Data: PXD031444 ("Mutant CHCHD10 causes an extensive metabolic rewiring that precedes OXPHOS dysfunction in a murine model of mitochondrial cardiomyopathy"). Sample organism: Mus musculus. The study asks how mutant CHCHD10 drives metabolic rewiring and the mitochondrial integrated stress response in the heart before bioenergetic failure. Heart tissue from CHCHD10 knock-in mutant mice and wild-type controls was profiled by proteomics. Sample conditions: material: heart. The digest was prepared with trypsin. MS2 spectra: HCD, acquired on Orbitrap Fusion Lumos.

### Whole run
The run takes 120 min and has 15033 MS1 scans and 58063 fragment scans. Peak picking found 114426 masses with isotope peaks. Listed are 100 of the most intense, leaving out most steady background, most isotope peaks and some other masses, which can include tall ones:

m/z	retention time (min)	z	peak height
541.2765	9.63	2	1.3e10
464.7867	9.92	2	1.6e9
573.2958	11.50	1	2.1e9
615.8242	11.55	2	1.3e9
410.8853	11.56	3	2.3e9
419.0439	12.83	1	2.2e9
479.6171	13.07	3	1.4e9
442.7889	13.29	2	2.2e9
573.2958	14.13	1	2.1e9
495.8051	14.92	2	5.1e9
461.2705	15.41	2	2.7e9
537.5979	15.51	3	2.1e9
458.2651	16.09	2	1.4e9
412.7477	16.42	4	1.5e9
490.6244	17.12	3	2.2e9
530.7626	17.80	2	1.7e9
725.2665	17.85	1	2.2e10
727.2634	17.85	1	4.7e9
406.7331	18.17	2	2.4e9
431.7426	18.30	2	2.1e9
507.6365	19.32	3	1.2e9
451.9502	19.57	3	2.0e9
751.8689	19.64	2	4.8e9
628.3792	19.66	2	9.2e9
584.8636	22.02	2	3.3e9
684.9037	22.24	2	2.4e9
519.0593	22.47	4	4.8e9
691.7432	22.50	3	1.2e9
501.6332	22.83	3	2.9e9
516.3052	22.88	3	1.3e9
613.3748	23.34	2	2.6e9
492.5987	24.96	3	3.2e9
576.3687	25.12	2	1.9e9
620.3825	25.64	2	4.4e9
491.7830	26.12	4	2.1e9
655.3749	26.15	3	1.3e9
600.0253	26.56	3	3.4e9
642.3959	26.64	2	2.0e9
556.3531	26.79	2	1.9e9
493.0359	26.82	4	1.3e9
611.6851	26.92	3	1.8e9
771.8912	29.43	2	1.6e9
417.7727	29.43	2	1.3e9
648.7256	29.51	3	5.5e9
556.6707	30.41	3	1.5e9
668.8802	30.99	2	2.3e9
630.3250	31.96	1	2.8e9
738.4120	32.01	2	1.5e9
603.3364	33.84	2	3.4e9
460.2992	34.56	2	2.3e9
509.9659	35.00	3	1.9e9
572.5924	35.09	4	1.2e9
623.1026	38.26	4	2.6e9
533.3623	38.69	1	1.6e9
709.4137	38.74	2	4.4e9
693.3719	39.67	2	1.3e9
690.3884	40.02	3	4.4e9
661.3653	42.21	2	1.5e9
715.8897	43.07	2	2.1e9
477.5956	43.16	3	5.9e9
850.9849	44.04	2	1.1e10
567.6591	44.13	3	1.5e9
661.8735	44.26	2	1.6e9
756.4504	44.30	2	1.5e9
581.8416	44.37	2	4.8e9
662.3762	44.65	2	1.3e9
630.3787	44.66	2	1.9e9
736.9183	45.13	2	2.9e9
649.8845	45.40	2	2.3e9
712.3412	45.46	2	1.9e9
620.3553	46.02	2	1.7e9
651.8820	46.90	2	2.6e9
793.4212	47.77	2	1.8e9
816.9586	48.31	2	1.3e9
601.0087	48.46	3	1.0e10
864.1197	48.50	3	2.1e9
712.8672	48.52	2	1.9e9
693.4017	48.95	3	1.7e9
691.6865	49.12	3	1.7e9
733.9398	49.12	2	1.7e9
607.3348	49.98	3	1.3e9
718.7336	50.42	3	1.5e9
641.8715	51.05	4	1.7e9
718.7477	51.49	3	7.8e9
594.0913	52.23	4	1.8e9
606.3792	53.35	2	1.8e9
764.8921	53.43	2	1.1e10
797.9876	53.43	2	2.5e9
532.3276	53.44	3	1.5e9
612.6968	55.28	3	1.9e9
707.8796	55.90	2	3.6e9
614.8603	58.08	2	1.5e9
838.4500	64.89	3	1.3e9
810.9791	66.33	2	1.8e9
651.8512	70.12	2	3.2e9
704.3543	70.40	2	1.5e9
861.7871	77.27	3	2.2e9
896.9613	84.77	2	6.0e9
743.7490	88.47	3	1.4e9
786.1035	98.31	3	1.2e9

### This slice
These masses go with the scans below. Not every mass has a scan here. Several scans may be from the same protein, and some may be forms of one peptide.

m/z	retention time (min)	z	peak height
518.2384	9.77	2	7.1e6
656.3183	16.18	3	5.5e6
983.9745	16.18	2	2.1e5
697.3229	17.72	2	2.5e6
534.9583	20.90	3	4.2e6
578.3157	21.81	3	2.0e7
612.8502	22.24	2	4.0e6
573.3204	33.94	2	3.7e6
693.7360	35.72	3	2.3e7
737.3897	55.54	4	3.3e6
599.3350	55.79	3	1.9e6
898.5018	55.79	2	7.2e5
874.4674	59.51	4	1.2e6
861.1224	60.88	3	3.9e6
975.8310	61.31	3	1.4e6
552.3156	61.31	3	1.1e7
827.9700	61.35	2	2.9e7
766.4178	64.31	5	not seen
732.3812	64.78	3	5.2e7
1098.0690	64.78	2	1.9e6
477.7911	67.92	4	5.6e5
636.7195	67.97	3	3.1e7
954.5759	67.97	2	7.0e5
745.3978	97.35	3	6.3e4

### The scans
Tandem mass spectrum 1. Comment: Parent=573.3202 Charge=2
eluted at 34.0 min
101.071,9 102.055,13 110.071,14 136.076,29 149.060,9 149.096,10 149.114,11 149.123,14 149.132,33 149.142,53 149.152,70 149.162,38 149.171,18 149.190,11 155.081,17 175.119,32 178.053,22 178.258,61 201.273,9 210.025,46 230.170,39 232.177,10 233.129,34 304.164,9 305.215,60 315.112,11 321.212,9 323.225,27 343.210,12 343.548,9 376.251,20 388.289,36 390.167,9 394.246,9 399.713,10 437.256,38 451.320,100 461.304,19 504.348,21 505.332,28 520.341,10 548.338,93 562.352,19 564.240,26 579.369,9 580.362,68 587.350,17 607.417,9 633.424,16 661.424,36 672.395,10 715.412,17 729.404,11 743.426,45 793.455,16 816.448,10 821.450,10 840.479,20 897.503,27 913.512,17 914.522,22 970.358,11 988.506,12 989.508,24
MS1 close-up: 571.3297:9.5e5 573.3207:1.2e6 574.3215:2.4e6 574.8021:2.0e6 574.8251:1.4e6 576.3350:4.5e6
Putative peptide: no peptide assigned

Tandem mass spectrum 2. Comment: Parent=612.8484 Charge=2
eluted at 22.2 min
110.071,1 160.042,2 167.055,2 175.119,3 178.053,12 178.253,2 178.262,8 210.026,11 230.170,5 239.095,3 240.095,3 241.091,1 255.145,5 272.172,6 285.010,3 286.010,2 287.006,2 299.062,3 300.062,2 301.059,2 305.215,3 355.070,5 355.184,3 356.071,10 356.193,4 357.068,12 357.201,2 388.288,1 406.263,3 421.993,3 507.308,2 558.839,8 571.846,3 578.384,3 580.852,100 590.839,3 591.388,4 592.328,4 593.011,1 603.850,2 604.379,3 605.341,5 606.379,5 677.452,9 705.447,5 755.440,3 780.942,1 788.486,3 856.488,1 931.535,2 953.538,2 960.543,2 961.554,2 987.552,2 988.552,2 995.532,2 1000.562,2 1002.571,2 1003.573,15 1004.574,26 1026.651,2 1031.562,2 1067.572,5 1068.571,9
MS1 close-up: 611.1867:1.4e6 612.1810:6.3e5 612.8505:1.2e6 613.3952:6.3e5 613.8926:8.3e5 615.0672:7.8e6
Putative peptide: [TMTpro]-TTVVM[Oxidation]TPR, high, 90%
Assignments:
- y1, 175.119
- y2-17, 255.145
- y2, 272.172
- cleaved tag, 305.215
- y3-17, 356.193
- b1, 406.263
- b2, 507.308
- a3, 578.384
- p-64^2+, 580.852
- p-18^2+, 603.850
- b3, 606.379
- a4, 677.452
- b4, 705.447
- y7-64, 755.440
- b5-64, 788.486
- b6, 953.538

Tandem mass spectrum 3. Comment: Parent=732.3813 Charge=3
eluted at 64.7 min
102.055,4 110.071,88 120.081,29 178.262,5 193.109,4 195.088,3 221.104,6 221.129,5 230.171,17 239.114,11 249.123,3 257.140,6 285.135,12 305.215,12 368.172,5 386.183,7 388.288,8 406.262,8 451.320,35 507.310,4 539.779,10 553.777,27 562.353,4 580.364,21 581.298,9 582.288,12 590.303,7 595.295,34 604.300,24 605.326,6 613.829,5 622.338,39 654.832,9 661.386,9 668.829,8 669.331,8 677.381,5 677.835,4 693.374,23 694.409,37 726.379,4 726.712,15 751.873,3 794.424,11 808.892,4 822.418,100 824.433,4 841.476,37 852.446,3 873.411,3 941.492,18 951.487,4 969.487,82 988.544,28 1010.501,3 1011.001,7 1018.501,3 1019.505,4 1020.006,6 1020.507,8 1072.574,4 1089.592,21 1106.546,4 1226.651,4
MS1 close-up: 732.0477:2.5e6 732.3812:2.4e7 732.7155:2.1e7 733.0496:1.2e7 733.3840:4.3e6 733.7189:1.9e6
Putative peptide: [TMTpro]-TTDAEFHTFFNEK[TMTpro], very high, 99%
Assignments:
- imm E, 102.055
- imm H, 110.071
- imm F, 120.081
- HT-18 internal, 221.104
- TF-28 internal, 221.129
- HT internal, 239.114
- TF internal, 249.123
- FH-28 internal, 257.140
- FH internal, 285.135
- cleaved tag, 305.215
- FHT-18 internal, 368.172
- FHT internal, 386.183
- b1, 406.262
- y1, 451.320
- b2, 507.310
- b7^2+, 553.777
- y2-18, 562.353
- y2, 580.364
- b8-18^2+, 595.295
- b8^2+, 604.300
- y7^2+, 613.829
- b3, 622.338
- b9-18^2+, 668.829
- b9-18^2+ isotope, 669.331
- y3-17, 677.381
- b9^2+, 677.835
- b4, 693.374
- y3, 694.409
- p-18^3+, 726.379
- p-17^3+, 726.712
- a5, 794.424
- b5, 822.418
- y4, 841.476
- a6, 941.492
- b6, 969.487
- y5, 988.544
- y6-17, 1072.574
- y6, 1089.592
- b7, 1106.546
- y7, 1226.651

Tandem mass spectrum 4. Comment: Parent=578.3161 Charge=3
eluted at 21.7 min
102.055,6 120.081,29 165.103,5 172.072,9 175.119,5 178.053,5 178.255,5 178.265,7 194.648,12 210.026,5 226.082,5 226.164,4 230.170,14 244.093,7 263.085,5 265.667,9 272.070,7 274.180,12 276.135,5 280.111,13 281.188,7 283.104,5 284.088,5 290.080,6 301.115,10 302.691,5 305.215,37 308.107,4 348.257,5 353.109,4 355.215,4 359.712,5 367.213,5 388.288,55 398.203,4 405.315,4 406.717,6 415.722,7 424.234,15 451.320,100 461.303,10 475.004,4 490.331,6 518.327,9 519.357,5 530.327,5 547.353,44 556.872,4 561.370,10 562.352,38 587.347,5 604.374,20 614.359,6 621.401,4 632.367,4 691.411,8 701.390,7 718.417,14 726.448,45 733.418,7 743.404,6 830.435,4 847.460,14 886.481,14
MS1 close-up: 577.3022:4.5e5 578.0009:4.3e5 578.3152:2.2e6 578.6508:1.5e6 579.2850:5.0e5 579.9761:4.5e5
Putative peptide: NK[TMTpro]GNEC[Carbamidomethyl]FQK[TMTpro], very high, 99%
Assignments:
- imm E, 102.055
- imm F, 120.081
- GN internal, 172.072
- NE-18 internal, 226.082
- y1^2+, 226.164
- NE internal, 244.093
- b2-17^2+, 265.667
- EC[Carbamidomethyl]-18 internal, 272.070
- b2^2+, 274.180
- FQ internal, 276.135
- C[Carbamidomethyl]F-28 internal, 280.111
- GNE-18 internal, 283.104
- EC[Carbamidomethyl] internal, 290.080
- GNE internal, 301.115
- b3^2+, 302.691
- cleaved tag, 305.215
- C[Carbamidomethyl]F internal, 308.107
- y3-17^2+, 355.215
- b4^2+, 359.712
- b5-17^2+, 415.722
- b5^2+, 424.234
- y1, 451.320
- K[TMTpro]G internal, 490.331
- a2, 519.357
- b2-17, 530.327
- b2, 547.353
- y2-18, 561.370
- y2-17, 562.352
- b3-17, 587.347
- b3, 604.374
- b4-17, 701.390
- b4, 718.417
- y3, 726.448
- K[TMTpro]GNE internal, 733.418
- b5-17, 830.435
- b5, 847.460
- y4, 886.481

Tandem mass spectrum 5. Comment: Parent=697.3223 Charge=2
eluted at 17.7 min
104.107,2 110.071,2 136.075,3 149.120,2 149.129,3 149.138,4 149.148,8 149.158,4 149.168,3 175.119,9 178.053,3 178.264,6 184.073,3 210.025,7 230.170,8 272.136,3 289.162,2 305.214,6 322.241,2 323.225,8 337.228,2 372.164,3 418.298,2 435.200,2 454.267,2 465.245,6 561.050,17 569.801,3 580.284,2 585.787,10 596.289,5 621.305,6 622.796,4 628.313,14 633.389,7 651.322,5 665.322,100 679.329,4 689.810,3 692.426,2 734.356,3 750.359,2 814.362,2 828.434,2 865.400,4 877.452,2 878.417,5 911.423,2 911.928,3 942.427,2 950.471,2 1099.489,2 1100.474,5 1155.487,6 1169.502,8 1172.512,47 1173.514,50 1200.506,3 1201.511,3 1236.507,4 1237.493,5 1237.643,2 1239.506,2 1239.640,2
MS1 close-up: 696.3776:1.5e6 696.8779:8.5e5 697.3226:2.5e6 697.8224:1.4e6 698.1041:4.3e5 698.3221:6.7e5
Putative peptide: [TMTpro]-C[Carbamidomethyl]MM[Oxidation]AQYNR, high, 90%
Assignments:
- imm Y, 136.075
- y1, 175.119
- y2-17, 272.136
- y2, 289.162
- cleaved tag, 305.214
- y3-17, 435.200
- b1, 465.245
- y4, 580.284
- b2, 596.289
- y5, 651.322
- p-64^2+, 665.322
- y6-64, 734.356
- b4-64, 750.359
- b4, 814.362
- y7-64, 865.400
- b5-64, 878.417
- b5, 942.427
- b7-18, 1201.511

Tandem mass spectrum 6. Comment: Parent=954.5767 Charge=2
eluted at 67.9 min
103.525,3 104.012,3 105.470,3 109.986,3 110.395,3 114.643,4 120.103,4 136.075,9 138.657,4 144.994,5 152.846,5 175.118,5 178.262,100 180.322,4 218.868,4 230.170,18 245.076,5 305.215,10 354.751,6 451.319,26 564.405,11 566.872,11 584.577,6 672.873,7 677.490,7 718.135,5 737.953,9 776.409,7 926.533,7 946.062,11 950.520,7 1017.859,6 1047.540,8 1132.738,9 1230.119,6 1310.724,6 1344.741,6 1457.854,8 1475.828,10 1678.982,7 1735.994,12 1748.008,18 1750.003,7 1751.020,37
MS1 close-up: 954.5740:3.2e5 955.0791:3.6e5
Putative peptide: [TMTpro]-ENLDRDIALLK[TMTpro], very high, 99%
Assignments:
- cleaved tag, 305.215
- y1, 451.319
- y2, 564.405
- y7^2+, 566.872
- b9^2+, 672.873
- y3, 677.490
- y10^2+, 737.953
- b4, 776.409
- p-17^2+, 946.062
- b6, 1047.540
- y7, 1132.738
- b9, 1344.741
- b10, 1457.854

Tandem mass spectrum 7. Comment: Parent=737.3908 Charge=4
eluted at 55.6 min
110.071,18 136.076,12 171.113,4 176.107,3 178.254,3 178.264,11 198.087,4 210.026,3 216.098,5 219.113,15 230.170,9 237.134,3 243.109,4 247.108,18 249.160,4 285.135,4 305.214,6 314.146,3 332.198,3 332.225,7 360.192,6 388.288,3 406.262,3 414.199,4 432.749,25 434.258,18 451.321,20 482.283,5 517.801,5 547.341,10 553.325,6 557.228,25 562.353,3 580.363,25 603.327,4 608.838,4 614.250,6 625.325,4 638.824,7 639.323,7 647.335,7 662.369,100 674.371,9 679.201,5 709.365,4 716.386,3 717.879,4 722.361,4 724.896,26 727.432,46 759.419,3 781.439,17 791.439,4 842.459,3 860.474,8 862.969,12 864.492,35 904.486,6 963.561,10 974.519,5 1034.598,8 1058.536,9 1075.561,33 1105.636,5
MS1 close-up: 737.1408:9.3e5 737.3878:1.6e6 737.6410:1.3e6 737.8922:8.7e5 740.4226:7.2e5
Putative peptide: [TMTpro]-ELDPTNM[Oxidation]TYITNQAAVHFEK[TMTpro], high, 90%
Assignments:
- imm H, 110.071
- imm Y, 136.076
- AV internal, 171.113
- TN-18 internal, 198.087
- TN internal, 216.098
- VH internal, 237.134
- NQ internal, 243.109
- HF internal, 285.135
- cleaved tag, 305.214
- NQA internal, 314.146
- a1, 406.262
- y4^2+, 432.749
- b1, 434.258
- y1, 451.321
- y5^2+, 482.283
- y6^2+, 517.801
- b2, 547.341
- y7^2+, 553.325
- y2-18, 562.353
- y2, 580.363
- y8-17^2+, 608.838
- b3, 662.369
- y9^2+, 674.371
- y10-17^2+, 716.386
- y10^2+, 724.896
- y3, 727.432
- b4, 759.419
- y11^2+, 781.439
- b5-18, 842.459
- b5, 860.474
- y12^2+, 862.969
- y4, 864.492
- y13-18^2+, 904.486
- y5, 963.561
- b6, 974.519
- y6, 1034.598
- y7, 1105.636

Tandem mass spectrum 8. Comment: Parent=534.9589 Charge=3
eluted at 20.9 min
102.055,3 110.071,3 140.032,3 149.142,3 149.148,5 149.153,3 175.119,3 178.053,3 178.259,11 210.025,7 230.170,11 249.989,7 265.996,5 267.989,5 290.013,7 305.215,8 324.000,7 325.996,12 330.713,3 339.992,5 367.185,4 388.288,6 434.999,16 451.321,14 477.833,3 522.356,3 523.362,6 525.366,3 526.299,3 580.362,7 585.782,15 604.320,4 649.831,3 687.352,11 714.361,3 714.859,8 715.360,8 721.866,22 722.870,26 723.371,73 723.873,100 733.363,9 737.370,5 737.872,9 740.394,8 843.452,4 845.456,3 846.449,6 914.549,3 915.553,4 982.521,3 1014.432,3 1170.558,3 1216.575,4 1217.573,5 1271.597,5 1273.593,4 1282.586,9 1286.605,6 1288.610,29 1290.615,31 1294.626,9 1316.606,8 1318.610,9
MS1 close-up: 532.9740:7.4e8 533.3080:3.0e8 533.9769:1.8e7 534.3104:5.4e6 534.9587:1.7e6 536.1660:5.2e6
Putative peptide: [TMTpro]-C[Carbamidomethyl]RELC[Carbamidomethyl]EK[TMTpro], very high, 98%
Assignments:
- imm E, 102.055
- cleaved tag, 305.215
- b3-17^2+, 367.185
- y1, 451.321
- y2, 580.362
- b2-17, 604.320
- y3-17, 723.371
- b3-17, 733.363
- y3, 740.394
- b4-18, 845.456
- b4-17, 846.449
- y5, 982.521

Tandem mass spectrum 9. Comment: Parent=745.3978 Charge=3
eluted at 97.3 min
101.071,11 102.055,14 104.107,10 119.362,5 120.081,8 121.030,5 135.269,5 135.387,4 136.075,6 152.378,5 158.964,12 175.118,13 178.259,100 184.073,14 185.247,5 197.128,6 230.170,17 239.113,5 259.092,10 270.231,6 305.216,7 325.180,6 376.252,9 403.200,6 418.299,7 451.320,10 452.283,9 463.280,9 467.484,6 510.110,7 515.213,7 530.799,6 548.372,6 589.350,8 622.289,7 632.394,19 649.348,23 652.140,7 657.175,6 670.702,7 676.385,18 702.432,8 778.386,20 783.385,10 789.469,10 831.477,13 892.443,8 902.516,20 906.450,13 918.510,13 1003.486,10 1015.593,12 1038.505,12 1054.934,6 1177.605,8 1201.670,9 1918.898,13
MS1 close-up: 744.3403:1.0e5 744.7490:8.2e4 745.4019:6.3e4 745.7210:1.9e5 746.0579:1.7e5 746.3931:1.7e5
Putative peptide: [TMTpro]-ASGEEQQGQLAELMALVR, very high, 99%
Assignments:
- imm Q, 101.071
- imm E, 102.055
- y1, 175.118
- cleaved tag, 305.216
- b1, 376.252
- b2, 463.280
- EEQQ internal, 515.213
- y5, 589.350
- b4, 649.348
- y6, 702.432
- b5, 778.386
- y7, 831.477
- y8, 902.516
- b6, 906.450
- y9, 1015.593

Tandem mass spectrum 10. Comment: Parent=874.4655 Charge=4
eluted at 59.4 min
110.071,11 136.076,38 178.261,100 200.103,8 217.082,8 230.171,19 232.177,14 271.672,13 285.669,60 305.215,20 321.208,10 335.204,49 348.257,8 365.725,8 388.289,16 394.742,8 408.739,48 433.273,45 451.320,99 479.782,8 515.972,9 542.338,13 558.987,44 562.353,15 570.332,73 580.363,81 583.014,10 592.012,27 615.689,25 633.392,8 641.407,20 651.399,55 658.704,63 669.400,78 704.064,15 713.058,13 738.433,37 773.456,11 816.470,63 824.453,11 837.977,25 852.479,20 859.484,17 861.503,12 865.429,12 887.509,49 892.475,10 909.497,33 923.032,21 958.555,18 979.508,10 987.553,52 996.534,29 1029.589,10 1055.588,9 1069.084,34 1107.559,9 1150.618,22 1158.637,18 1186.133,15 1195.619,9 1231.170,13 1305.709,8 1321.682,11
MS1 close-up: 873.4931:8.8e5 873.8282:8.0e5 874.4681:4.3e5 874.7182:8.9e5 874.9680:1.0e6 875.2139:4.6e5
Putative peptide: [TMTpro]-QHVFPAEK[TMTpro]EVAEYYAQSGNSAEK[TMTpro], very high, 99%
Assignments:
- imm H, 110.071
- imm Y, 136.076
- AQ internal, 200.103
- b2^2+, 285.669
- cleaved tag, 305.215
- b3^2+, 335.204
- b4^2+, 408.739
- b1, 433.273
- y1, 451.320
- b8^3+, 515.972
- a2, 542.338
- b9^3+, 558.987
- y2-18, 562.353
- b2, 570.332
- y2, 580.363
- b10^3+, 592.012
- b11^3+, 615.689
- y3-18, 633.392
- a3, 641.407
- y3, 651.399
- b12^3+, 658.704
- b3, 669.400
- b13^3+, 713.058
- y4, 738.433
- b8^2+, 773.456
- b4, 816.470
- b9^2+, 837.977
- y5, 852.479
- PAEK[TMTpro]E internal, 859.484
- b10^2+, 887.509
- y6-17, 892.475
- y6, 909.497
- b11^2+, 923.032
- PAEK[TMTpro]EV internal, 958.555
- y7-17, 979.508
- b12^2+, 987.553
- y7, 996.534
- b13^2+, 1069.084
- y8-17, 1107.559
- b14^2+, 1150.618
- b15^2+, 1186.133
- y9, 1195.619

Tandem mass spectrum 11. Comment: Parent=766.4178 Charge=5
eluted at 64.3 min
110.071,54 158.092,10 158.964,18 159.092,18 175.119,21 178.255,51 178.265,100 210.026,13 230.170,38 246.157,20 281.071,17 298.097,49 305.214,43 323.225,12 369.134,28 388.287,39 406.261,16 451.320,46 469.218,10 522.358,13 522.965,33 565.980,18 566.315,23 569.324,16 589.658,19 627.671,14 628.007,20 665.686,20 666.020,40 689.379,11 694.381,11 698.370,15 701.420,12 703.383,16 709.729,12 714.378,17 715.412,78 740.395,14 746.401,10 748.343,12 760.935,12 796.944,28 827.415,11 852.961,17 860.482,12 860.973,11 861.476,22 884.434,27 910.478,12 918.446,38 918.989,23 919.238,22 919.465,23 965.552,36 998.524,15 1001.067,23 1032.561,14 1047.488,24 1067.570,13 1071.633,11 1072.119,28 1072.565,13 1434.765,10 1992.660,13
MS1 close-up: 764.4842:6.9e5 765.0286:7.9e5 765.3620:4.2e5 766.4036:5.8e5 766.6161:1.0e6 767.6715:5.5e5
Putative peptide: [TMTpro]-TYEEGLK[TMTpro]HEANNLQLK[TMTpro]EGLQNMEAR, very high, 99%
Assignments:
- imm H, 110.071
- y1-17, 158.092
- y1, 175.119
- y2, 246.157
- cleaved tag, 305.214
- b1, 406.261
- b8^3+, 522.965
- b9^3+, 565.980
- b9^3+ isotope, 566.315
- b2, 569.324
- b10^3+, 589.658
- b11^3+, 627.671
- b11^3+ isotope, 628.007
- b12^3+, 665.686
- b12^3+ isotope, 666.020
- b3, 698.370
- b13^3+, 703.383
- b7^2+, 715.412
- y10^2+, 740.395
- y6, 748.343
- y11^2+, 796.944
- b4, 827.415
- y12^2+, 860.973
- y12^2+ isotope, 861.476
- b5, 884.434
- y8, 918.446
- y9, 1047.488

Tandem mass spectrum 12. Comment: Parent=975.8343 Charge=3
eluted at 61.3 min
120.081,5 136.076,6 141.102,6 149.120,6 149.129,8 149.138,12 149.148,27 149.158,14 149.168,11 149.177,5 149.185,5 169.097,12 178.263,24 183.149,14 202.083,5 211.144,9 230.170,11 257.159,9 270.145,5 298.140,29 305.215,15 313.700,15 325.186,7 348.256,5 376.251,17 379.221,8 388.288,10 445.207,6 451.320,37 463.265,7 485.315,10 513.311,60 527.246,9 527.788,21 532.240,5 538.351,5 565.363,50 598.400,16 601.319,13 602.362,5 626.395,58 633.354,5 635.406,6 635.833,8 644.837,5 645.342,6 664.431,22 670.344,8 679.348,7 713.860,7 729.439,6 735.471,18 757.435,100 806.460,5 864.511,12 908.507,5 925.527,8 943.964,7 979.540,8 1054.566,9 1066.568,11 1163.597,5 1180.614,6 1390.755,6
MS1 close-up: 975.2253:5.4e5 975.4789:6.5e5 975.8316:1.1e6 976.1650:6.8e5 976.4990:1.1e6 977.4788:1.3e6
Putative peptide: [TMTpro]-AHIMPAEFSSC[Carbamidomethyl]PLNSDEAVNK[TMTpro], very high, 99%
Assignments:
- imm F, 120.081
- PA-28 internal, 141.102
- PA internal, 169.097
- PL-28 internal, 183.149
- NS internal, 202.083
- PL internal, 211.144
- b2^2+, 257.159
- PAE internal, 298.140
- cleaved tag, 305.215
- b3^2+, 313.700
- PLN internal, 325.186
- a1, 348.256
- b1, 376.251
- b4^2+, 379.221
- PAEF internal, 445.207
- y1, 451.320
- b6^2+, 463.265
- a2, 485.315
- b2, 513.311
- PLNSD internal, 527.246
- b7^2+, 527.788
- PAEFS internal, 532.240
- y2, 565.363
- a3, 598.400
- b8^2+, 601.319
- b3, 626.395
- b9-18^2+, 635.833
- b9^2+, 644.837
- b9^2+ isotope, 645.342
- y3, 664.431
- b10-18^2+, 679.348
- a4, 729.439
- y4, 735.471
- b4, 757.435
- y5, 864.511
- b6, 925.527
- y6, 979.540
- b7, 1054.566
- y7, 1066.568
- y8, 1180.614
- y10, 1390.755

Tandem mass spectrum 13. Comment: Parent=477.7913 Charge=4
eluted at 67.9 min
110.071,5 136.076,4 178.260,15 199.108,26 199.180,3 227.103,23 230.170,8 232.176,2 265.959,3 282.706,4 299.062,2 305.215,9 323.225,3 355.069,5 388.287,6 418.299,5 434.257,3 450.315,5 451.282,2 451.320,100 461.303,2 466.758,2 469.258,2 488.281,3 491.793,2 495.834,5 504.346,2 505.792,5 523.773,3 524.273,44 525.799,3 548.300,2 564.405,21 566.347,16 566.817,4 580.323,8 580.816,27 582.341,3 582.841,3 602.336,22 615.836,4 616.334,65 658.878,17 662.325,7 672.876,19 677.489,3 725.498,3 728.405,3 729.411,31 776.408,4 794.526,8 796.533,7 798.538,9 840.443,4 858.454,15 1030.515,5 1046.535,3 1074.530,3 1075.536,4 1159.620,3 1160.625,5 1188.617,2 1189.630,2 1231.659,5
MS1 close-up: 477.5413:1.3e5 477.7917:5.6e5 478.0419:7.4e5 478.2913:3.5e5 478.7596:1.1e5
Same neutral mass as scan 6, at another charge and at about the same time. The peaks in common include scan 6's b4, b9^2+, y1, y2 and y3.
Putative peptide: [TMTpro]-ENLDRDIALLK[TMTpro], very high, 99%
Assignments:
- y2^2+, 282.706
- cleaved tag, 305.215
- b1, 434.257
- y1, 451.320
- b5^2+, 466.758
- b6^2+, 524.273
- b2, 548.300
- y2, 564.405
- b7^2+, 580.816
- b8^2+, 616.334
- b9^2+, 672.876
- y3, 677.489
- b10^2+, 729.411
- b4, 776.408
- b6-17, 1030.515
- b7, 1160.625
- b8, 1231.659

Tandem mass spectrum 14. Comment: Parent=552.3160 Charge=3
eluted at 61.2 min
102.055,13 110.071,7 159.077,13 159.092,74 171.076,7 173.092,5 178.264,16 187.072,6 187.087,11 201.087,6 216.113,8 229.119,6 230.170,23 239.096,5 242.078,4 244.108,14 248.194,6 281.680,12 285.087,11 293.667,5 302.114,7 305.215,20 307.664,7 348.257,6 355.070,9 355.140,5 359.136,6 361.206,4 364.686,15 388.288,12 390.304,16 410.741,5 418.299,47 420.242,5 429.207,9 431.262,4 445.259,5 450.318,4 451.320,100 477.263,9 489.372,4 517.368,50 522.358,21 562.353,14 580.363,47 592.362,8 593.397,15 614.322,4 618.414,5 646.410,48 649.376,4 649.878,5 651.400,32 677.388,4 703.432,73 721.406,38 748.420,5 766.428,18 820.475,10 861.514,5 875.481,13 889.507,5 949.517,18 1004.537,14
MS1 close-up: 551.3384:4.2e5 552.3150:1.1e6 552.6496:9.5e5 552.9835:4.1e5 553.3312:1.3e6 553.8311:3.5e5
Putative peptide: [TMTpro]-IVEGWDAEK[TMTpro], very high, 99%
Assignments:
- imm E, 102.055
- EG-28 internal, 159.077
- imm W, 159.092
- AE-28 internal, 173.092
- EG internal, 187.072
- AE internal, 201.087
- GW-28 internal, 216.113
- VE internal, 229.119
- GW internal, 244.108
- y2-18^2+, 281.680
- WD internal, 302.114
- cleaved tag, 305.215
- GWD internal, 359.136
- a1, 390.304
- b1, 418.299
- y1, 451.320
- a2, 489.372
- b2, 517.368
- y2-18, 562.353
- y2, 580.363
- a3, 618.414
- b3, 646.410
- y3, 651.400
- b4, 703.432
- y4-18, 748.420
- y4, 766.428
- a5, 861.514
- b5, 889.507
- b6, 1004.537

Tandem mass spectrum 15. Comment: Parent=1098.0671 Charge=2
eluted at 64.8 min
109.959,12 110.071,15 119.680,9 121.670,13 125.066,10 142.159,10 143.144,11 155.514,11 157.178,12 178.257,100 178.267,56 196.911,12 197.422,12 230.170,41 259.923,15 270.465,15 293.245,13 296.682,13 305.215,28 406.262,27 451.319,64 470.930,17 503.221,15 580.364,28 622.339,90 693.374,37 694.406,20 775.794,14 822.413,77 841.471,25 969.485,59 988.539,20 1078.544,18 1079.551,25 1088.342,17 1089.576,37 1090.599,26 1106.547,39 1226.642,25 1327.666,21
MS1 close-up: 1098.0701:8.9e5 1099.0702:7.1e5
Same neutral mass as scan 3, in a different charge state and at about the same time. Recurring here: scan 3's b7, y1, y2, y3, y4, y5, y6 and y7.
Putative peptide: [TMTpro]-TTDAEFHTFFNEK[TMTpro], very high, 99%
Assignments:
- imm H, 110.071
- cleaved tag, 305.215
- b1, 406.262
- y1, 451.319
- y2, 580.364
- b3, 622.339
- b4, 693.374
- y3, 694.406
- b5, 822.413
- y4, 841.471
- b6, 969.485
- y5, 988.539
- a7, 1078.544
- y6, 1089.576
- b7, 1106.547
- y7, 1226.642

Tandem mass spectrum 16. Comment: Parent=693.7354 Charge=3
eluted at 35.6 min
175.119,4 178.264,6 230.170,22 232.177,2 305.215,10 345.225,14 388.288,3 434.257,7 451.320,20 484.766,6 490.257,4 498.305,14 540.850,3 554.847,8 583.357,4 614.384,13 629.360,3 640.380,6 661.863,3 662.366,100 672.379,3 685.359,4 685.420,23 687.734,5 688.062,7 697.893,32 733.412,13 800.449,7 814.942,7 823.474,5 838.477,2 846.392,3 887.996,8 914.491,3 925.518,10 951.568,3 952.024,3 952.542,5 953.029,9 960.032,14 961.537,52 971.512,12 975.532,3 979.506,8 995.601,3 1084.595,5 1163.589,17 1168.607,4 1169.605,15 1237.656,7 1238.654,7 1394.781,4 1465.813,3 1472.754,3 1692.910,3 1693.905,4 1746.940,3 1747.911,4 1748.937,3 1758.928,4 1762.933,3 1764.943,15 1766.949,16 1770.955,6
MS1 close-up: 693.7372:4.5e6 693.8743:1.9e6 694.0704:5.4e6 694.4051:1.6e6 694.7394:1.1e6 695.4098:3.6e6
Putative peptide: [TMTpro]-EK[TMTpro]ELGNDAYK[TMTpro], very high, 99%
Assignments:
- cleaved tag, 305.215
- b1, 434.257
- y1, 451.320
- b3^2+, 498.305
- b4^2+, 554.847
- b5^2+, 583.357
- y2, 614.384
- b6^2+, 640.380
- y3, 685.420
- p-18^3+, 687.734
- p-17^3+, 688.062
- b7^2+, 697.893
- b8^2+, 733.412
- y4, 800.449
- b9^2+, 814.942
- y9^2+, 823.474
- y5, 914.491
- y6, 971.512
- b3, 995.601
- y7, 1084.595
- b7, 1394.781
- b8, 1465.813

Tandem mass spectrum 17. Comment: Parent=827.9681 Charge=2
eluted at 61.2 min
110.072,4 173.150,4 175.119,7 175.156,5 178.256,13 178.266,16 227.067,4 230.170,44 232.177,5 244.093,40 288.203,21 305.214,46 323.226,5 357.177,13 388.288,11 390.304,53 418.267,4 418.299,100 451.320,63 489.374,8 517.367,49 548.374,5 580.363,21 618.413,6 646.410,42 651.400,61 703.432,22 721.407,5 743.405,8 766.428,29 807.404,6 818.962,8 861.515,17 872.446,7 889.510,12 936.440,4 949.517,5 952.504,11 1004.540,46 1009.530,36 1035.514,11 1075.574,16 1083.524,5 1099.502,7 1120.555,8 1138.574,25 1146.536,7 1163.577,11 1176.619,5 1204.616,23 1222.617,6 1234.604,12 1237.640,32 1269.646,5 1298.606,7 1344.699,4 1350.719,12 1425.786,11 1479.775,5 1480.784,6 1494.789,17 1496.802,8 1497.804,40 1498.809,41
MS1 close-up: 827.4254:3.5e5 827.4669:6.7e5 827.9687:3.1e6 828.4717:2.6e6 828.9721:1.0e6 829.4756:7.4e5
Same neutral mass as scan 14, in a different charge state and at about the same time. Shared peaks include that scan's b3, b4, b5, b6, y1, y2, y3 and y4.
Putative peptide: [TMTpro]-IVEGWDAEK[TMTpro], very high, 99%
Assignments:
- cleaved tag, 305.214
- a1, 390.304
- b1, 418.299
- y1, 451.320
- a2, 489.374
- b2, 517.367
- y2, 580.363
- a3, 618.413
- b3, 646.410
- y3, 651.400
- b4, 703.432
- y4, 766.428
- p-18^2+, 818.962
- a5, 861.515
- b5, 889.510
- y5, 952.504
- b6, 1004.540
- y6, 1009.530
- b7, 1075.574
- y7-18, 1120.555
- y7, 1138.574
- a8, 1176.619
- b8, 1204.616
- y8, 1237.640

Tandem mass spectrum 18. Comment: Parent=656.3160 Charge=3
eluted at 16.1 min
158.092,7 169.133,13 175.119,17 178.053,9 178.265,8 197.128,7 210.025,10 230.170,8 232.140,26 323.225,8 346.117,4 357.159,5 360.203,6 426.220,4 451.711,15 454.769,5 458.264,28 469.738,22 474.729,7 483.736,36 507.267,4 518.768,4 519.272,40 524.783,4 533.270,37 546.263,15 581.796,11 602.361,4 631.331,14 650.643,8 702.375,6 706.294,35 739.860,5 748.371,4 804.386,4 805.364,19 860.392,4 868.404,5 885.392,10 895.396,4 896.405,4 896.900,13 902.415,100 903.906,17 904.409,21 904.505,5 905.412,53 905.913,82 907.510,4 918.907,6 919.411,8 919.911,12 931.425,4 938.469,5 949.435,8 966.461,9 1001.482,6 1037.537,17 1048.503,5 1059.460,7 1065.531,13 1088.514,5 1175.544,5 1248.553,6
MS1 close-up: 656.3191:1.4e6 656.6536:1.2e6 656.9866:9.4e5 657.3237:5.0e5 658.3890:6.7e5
Putative peptide: [TMTpro]-REEC[Carbamidomethyl]SVPVC[Carbamidomethyl]GQEGR, very high, 99%
Assignments:
- y1-17, 158.092
- VP-28 internal, 169.133
- y1, 175.119
- VP internal, 197.128
- y2, 232.140
- C[Carbamidomethyl]GQ internal, 346.117
- PVC[Carbamidomethyl] internal, 357.159
- b3^2+, 360.203
- y8^2+, 451.711
- b5-18^2+, 474.729
- b5^2+, 483.736
- b6^2+, 533.270
- y5, 546.263
- b7^2+, 581.796
- b8^2+, 631.331
- p-17^3+, 650.643
- b3-17, 702.375
- y6, 706.294
- b10^2+, 739.860
- y7, 805.364
- b12^2+, 868.404
- y8-17, 885.392
- y8, 902.415
- a5, 938.469
- b5-17, 949.435
- b5, 966.461
- y9, 1001.482
- a6, 1037.537
- b6-17, 1048.503
- b6, 1065.531
- y10, 1088.514
- y11, 1248.553

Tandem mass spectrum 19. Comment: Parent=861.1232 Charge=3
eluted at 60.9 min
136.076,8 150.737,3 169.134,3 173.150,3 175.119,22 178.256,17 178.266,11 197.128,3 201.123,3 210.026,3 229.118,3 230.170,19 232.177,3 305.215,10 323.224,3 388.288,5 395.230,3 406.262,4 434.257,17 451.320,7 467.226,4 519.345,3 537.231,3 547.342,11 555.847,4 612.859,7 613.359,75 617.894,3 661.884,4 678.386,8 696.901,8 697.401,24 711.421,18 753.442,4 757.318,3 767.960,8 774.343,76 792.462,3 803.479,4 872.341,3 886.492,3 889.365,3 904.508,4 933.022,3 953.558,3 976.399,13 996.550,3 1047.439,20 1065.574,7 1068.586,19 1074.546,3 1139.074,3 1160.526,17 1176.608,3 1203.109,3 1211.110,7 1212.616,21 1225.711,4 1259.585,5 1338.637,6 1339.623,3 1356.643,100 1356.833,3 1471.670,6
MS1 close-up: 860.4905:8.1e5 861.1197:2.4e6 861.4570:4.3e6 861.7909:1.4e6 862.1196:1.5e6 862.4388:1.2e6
Putative peptide: [TMTpro]-ELMK[TMTpro]DPVIASDGYSYER, very high, 99%
Assignments:
- imm Y, 136.076
- PV-28 internal, 169.134
- y1, 175.119
- PV internal, 197.128
- cleaved tag, 305.215
- a1, 406.262
- b1, 434.257
- y3, 467.226
- a2, 519.345
- y4-17, 537.231
- b2, 547.342
- b4^2+, 555.847
- b5^2+, 613.359
- b6^2+, 661.884
- b3, 678.386
- b7^2+, 711.421
- y6-17, 757.318
- b8^2+, 767.960
- y6, 774.343
- LMK[TMTpro]D internal, 792.462
- b9^2+, 803.479
- y7-17, 872.341
- y7, 889.365
- b11^2+, 904.508
- b12^2+, 933.022
- y8, 976.399
- y9, 1047.439
- y16^2+, 1074.546
- y10, 1160.526
- b5, 1225.711
- y11, 1259.585
- y12-18, 1338.637
- y12-17, 1339.623
- y12, 1356.643
- y13, 1471.670

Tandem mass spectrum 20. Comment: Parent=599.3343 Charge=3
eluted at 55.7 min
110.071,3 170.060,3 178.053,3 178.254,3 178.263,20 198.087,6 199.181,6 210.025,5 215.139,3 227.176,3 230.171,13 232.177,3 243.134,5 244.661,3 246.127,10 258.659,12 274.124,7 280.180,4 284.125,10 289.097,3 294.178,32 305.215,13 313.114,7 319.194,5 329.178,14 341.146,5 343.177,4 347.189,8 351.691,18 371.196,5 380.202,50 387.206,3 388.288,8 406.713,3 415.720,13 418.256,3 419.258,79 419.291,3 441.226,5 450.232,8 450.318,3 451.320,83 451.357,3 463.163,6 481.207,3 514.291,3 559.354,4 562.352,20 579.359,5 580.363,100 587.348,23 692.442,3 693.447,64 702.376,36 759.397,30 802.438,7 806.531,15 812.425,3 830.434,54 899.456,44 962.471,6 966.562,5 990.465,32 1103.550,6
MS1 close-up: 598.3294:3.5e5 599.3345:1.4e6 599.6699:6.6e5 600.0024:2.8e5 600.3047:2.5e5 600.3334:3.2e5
Putative peptide: [TMTpro]-NPADGAC[Carbamidomethyl]LLEK[TMTpro], very high, 99%
Assignments:
- LL-28 internal, 199.181
- LE-28 internal, 215.139
- LL internal, 227.176
- LE internal, 243.134
- C[Carbamidomethyl]L-28 internal, 246.127
- C[Carbamidomethyl]L internal, 274.124
- PAD internal, 284.125
- GAC[Carbamidomethyl] internal, 289.097
- cleaved tag, 305.215
- PADG internal, 341.146
- C[Carbamidomethyl]LL internal, 387.206
- b1, 419.258
- y1, 451.320
- a3, 559.354
- y2-18, 562.352
- y2, 580.363
- b3, 587.348
- y3, 693.447
- b4, 702.376
- b5, 759.397
- a6, 802.438
- y4, 806.531
- b6-18, 812.425
- b6, 830.434
- a7, 962.471
- y5, 966.562
- b7, 990.465
- b8, 1103.550

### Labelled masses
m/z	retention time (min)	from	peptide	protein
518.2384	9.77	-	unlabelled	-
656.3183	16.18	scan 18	[TMTpro]-REEC[Carbamidomethyl]SVPVC[Carbamidomethyl]GQEGR	F2
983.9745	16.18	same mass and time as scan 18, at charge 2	[TMTpro]-REEC[Carbamidomethyl]SVPVC[Carbamidomethyl]GQEGR	F2
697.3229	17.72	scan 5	[TMTpro]-C[Carbamidomethyl]MM[Oxidation]AQYNR	Stip1
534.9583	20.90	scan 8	[TMTpro]-C[Carbamidomethyl]RELC[Carbamidomethyl]EK[TMTpro]	Stip1
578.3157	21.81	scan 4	NK[TMTpro]GNEC[Carbamidomethyl]FQK[TMTpro]	Stip1
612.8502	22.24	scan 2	[TMTpro]-TTVVM[Oxidation]TPR	F2
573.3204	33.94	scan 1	unlabelled	-
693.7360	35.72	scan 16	[TMTpro]-EK[TMTpro]ELGNDAYK[TMTpro]	Stip1
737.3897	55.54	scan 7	[TMTpro]-ELDPTNM[Oxidation]TYITNQAAVHFEK[TMTpro]	Stip1
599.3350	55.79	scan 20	[TMTpro]-NPADGAC[Carbamidomethyl]LLEK[TMTpro]	Ester hydrolase C11orf54 homolog (Q91V76)
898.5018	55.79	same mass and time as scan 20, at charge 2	[TMTpro]-NPADGAC[Carbamidomethyl]LLEK[TMTpro]	Ester hydrolase C11orf54 homolog (Q91V76)
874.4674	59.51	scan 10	[TMTpro]-QHVFPAEK[TMTpro]EVAEYYAQSGNSAEK[TMTpro]	Acad11
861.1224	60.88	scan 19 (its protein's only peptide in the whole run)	[TMTpro]-ELMK[TMTpro]DPVIASDGYSYER	Wdsub1 (rests on one peptide)
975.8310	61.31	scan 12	[TMTpro]-AHIMPAEFSSC[Carbamidomethyl]PLNSDEAVNK[TMTpro]	Ester hydrolase C11orf54 homolog (Q91V76)
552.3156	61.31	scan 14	[TMTpro]-IVEGWDAEK[TMTpro]	F2
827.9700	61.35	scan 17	[TMTpro]-IVEGWDAEK[TMTpro]	F2
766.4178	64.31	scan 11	[TMTpro]-TYEEGLK[TMTpro]HEANNLQLK[TMTpro]EGLQNMEAR	Stip1
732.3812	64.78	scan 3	[TMTpro]-TTDAEFHTFFNEK[TMTpro]	F2
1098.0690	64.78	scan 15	[TMTpro]-TTDAEFHTFFNEK[TMTpro]	F2
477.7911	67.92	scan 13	[TMTpro]-ENLDRDIALLK[TMTpro]	F2
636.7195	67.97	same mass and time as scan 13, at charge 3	[TMTpro]-ENLDRDIALLK[TMTpro]	F2
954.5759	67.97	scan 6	[TMTpro]-ENLDRDIALLK[TMTpro]	F2
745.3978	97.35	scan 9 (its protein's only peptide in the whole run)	[TMTpro]-ASGEEQQGQLAELMALVR	Gimap3 (or a close relative) (rests on one peptide)

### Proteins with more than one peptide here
- Scans 2, 3, 6, 13, 14, 15, 17 and 18: 5 peptides of Prothrombin (F2, P19221). These scans cover residues 179-200, 312-324, 361-369 and 454-464 of its 618 residues.
- Scans 4, 5, 7, 8, 11 and 16: 6 peptides of Stress-induced-phosphoprotein 1 (Stip1, Q60864). These scans cover residues 94-118, 228-237, 253-272, 278-284, 365-373 and 471-478 of its 543 residues.
- Scans 12 and 20: 2 peptides of Ester hydrolase C11orf54 homolog (Q91V76). These scans cover residues 134-144 and 216-236 of its 315 residues.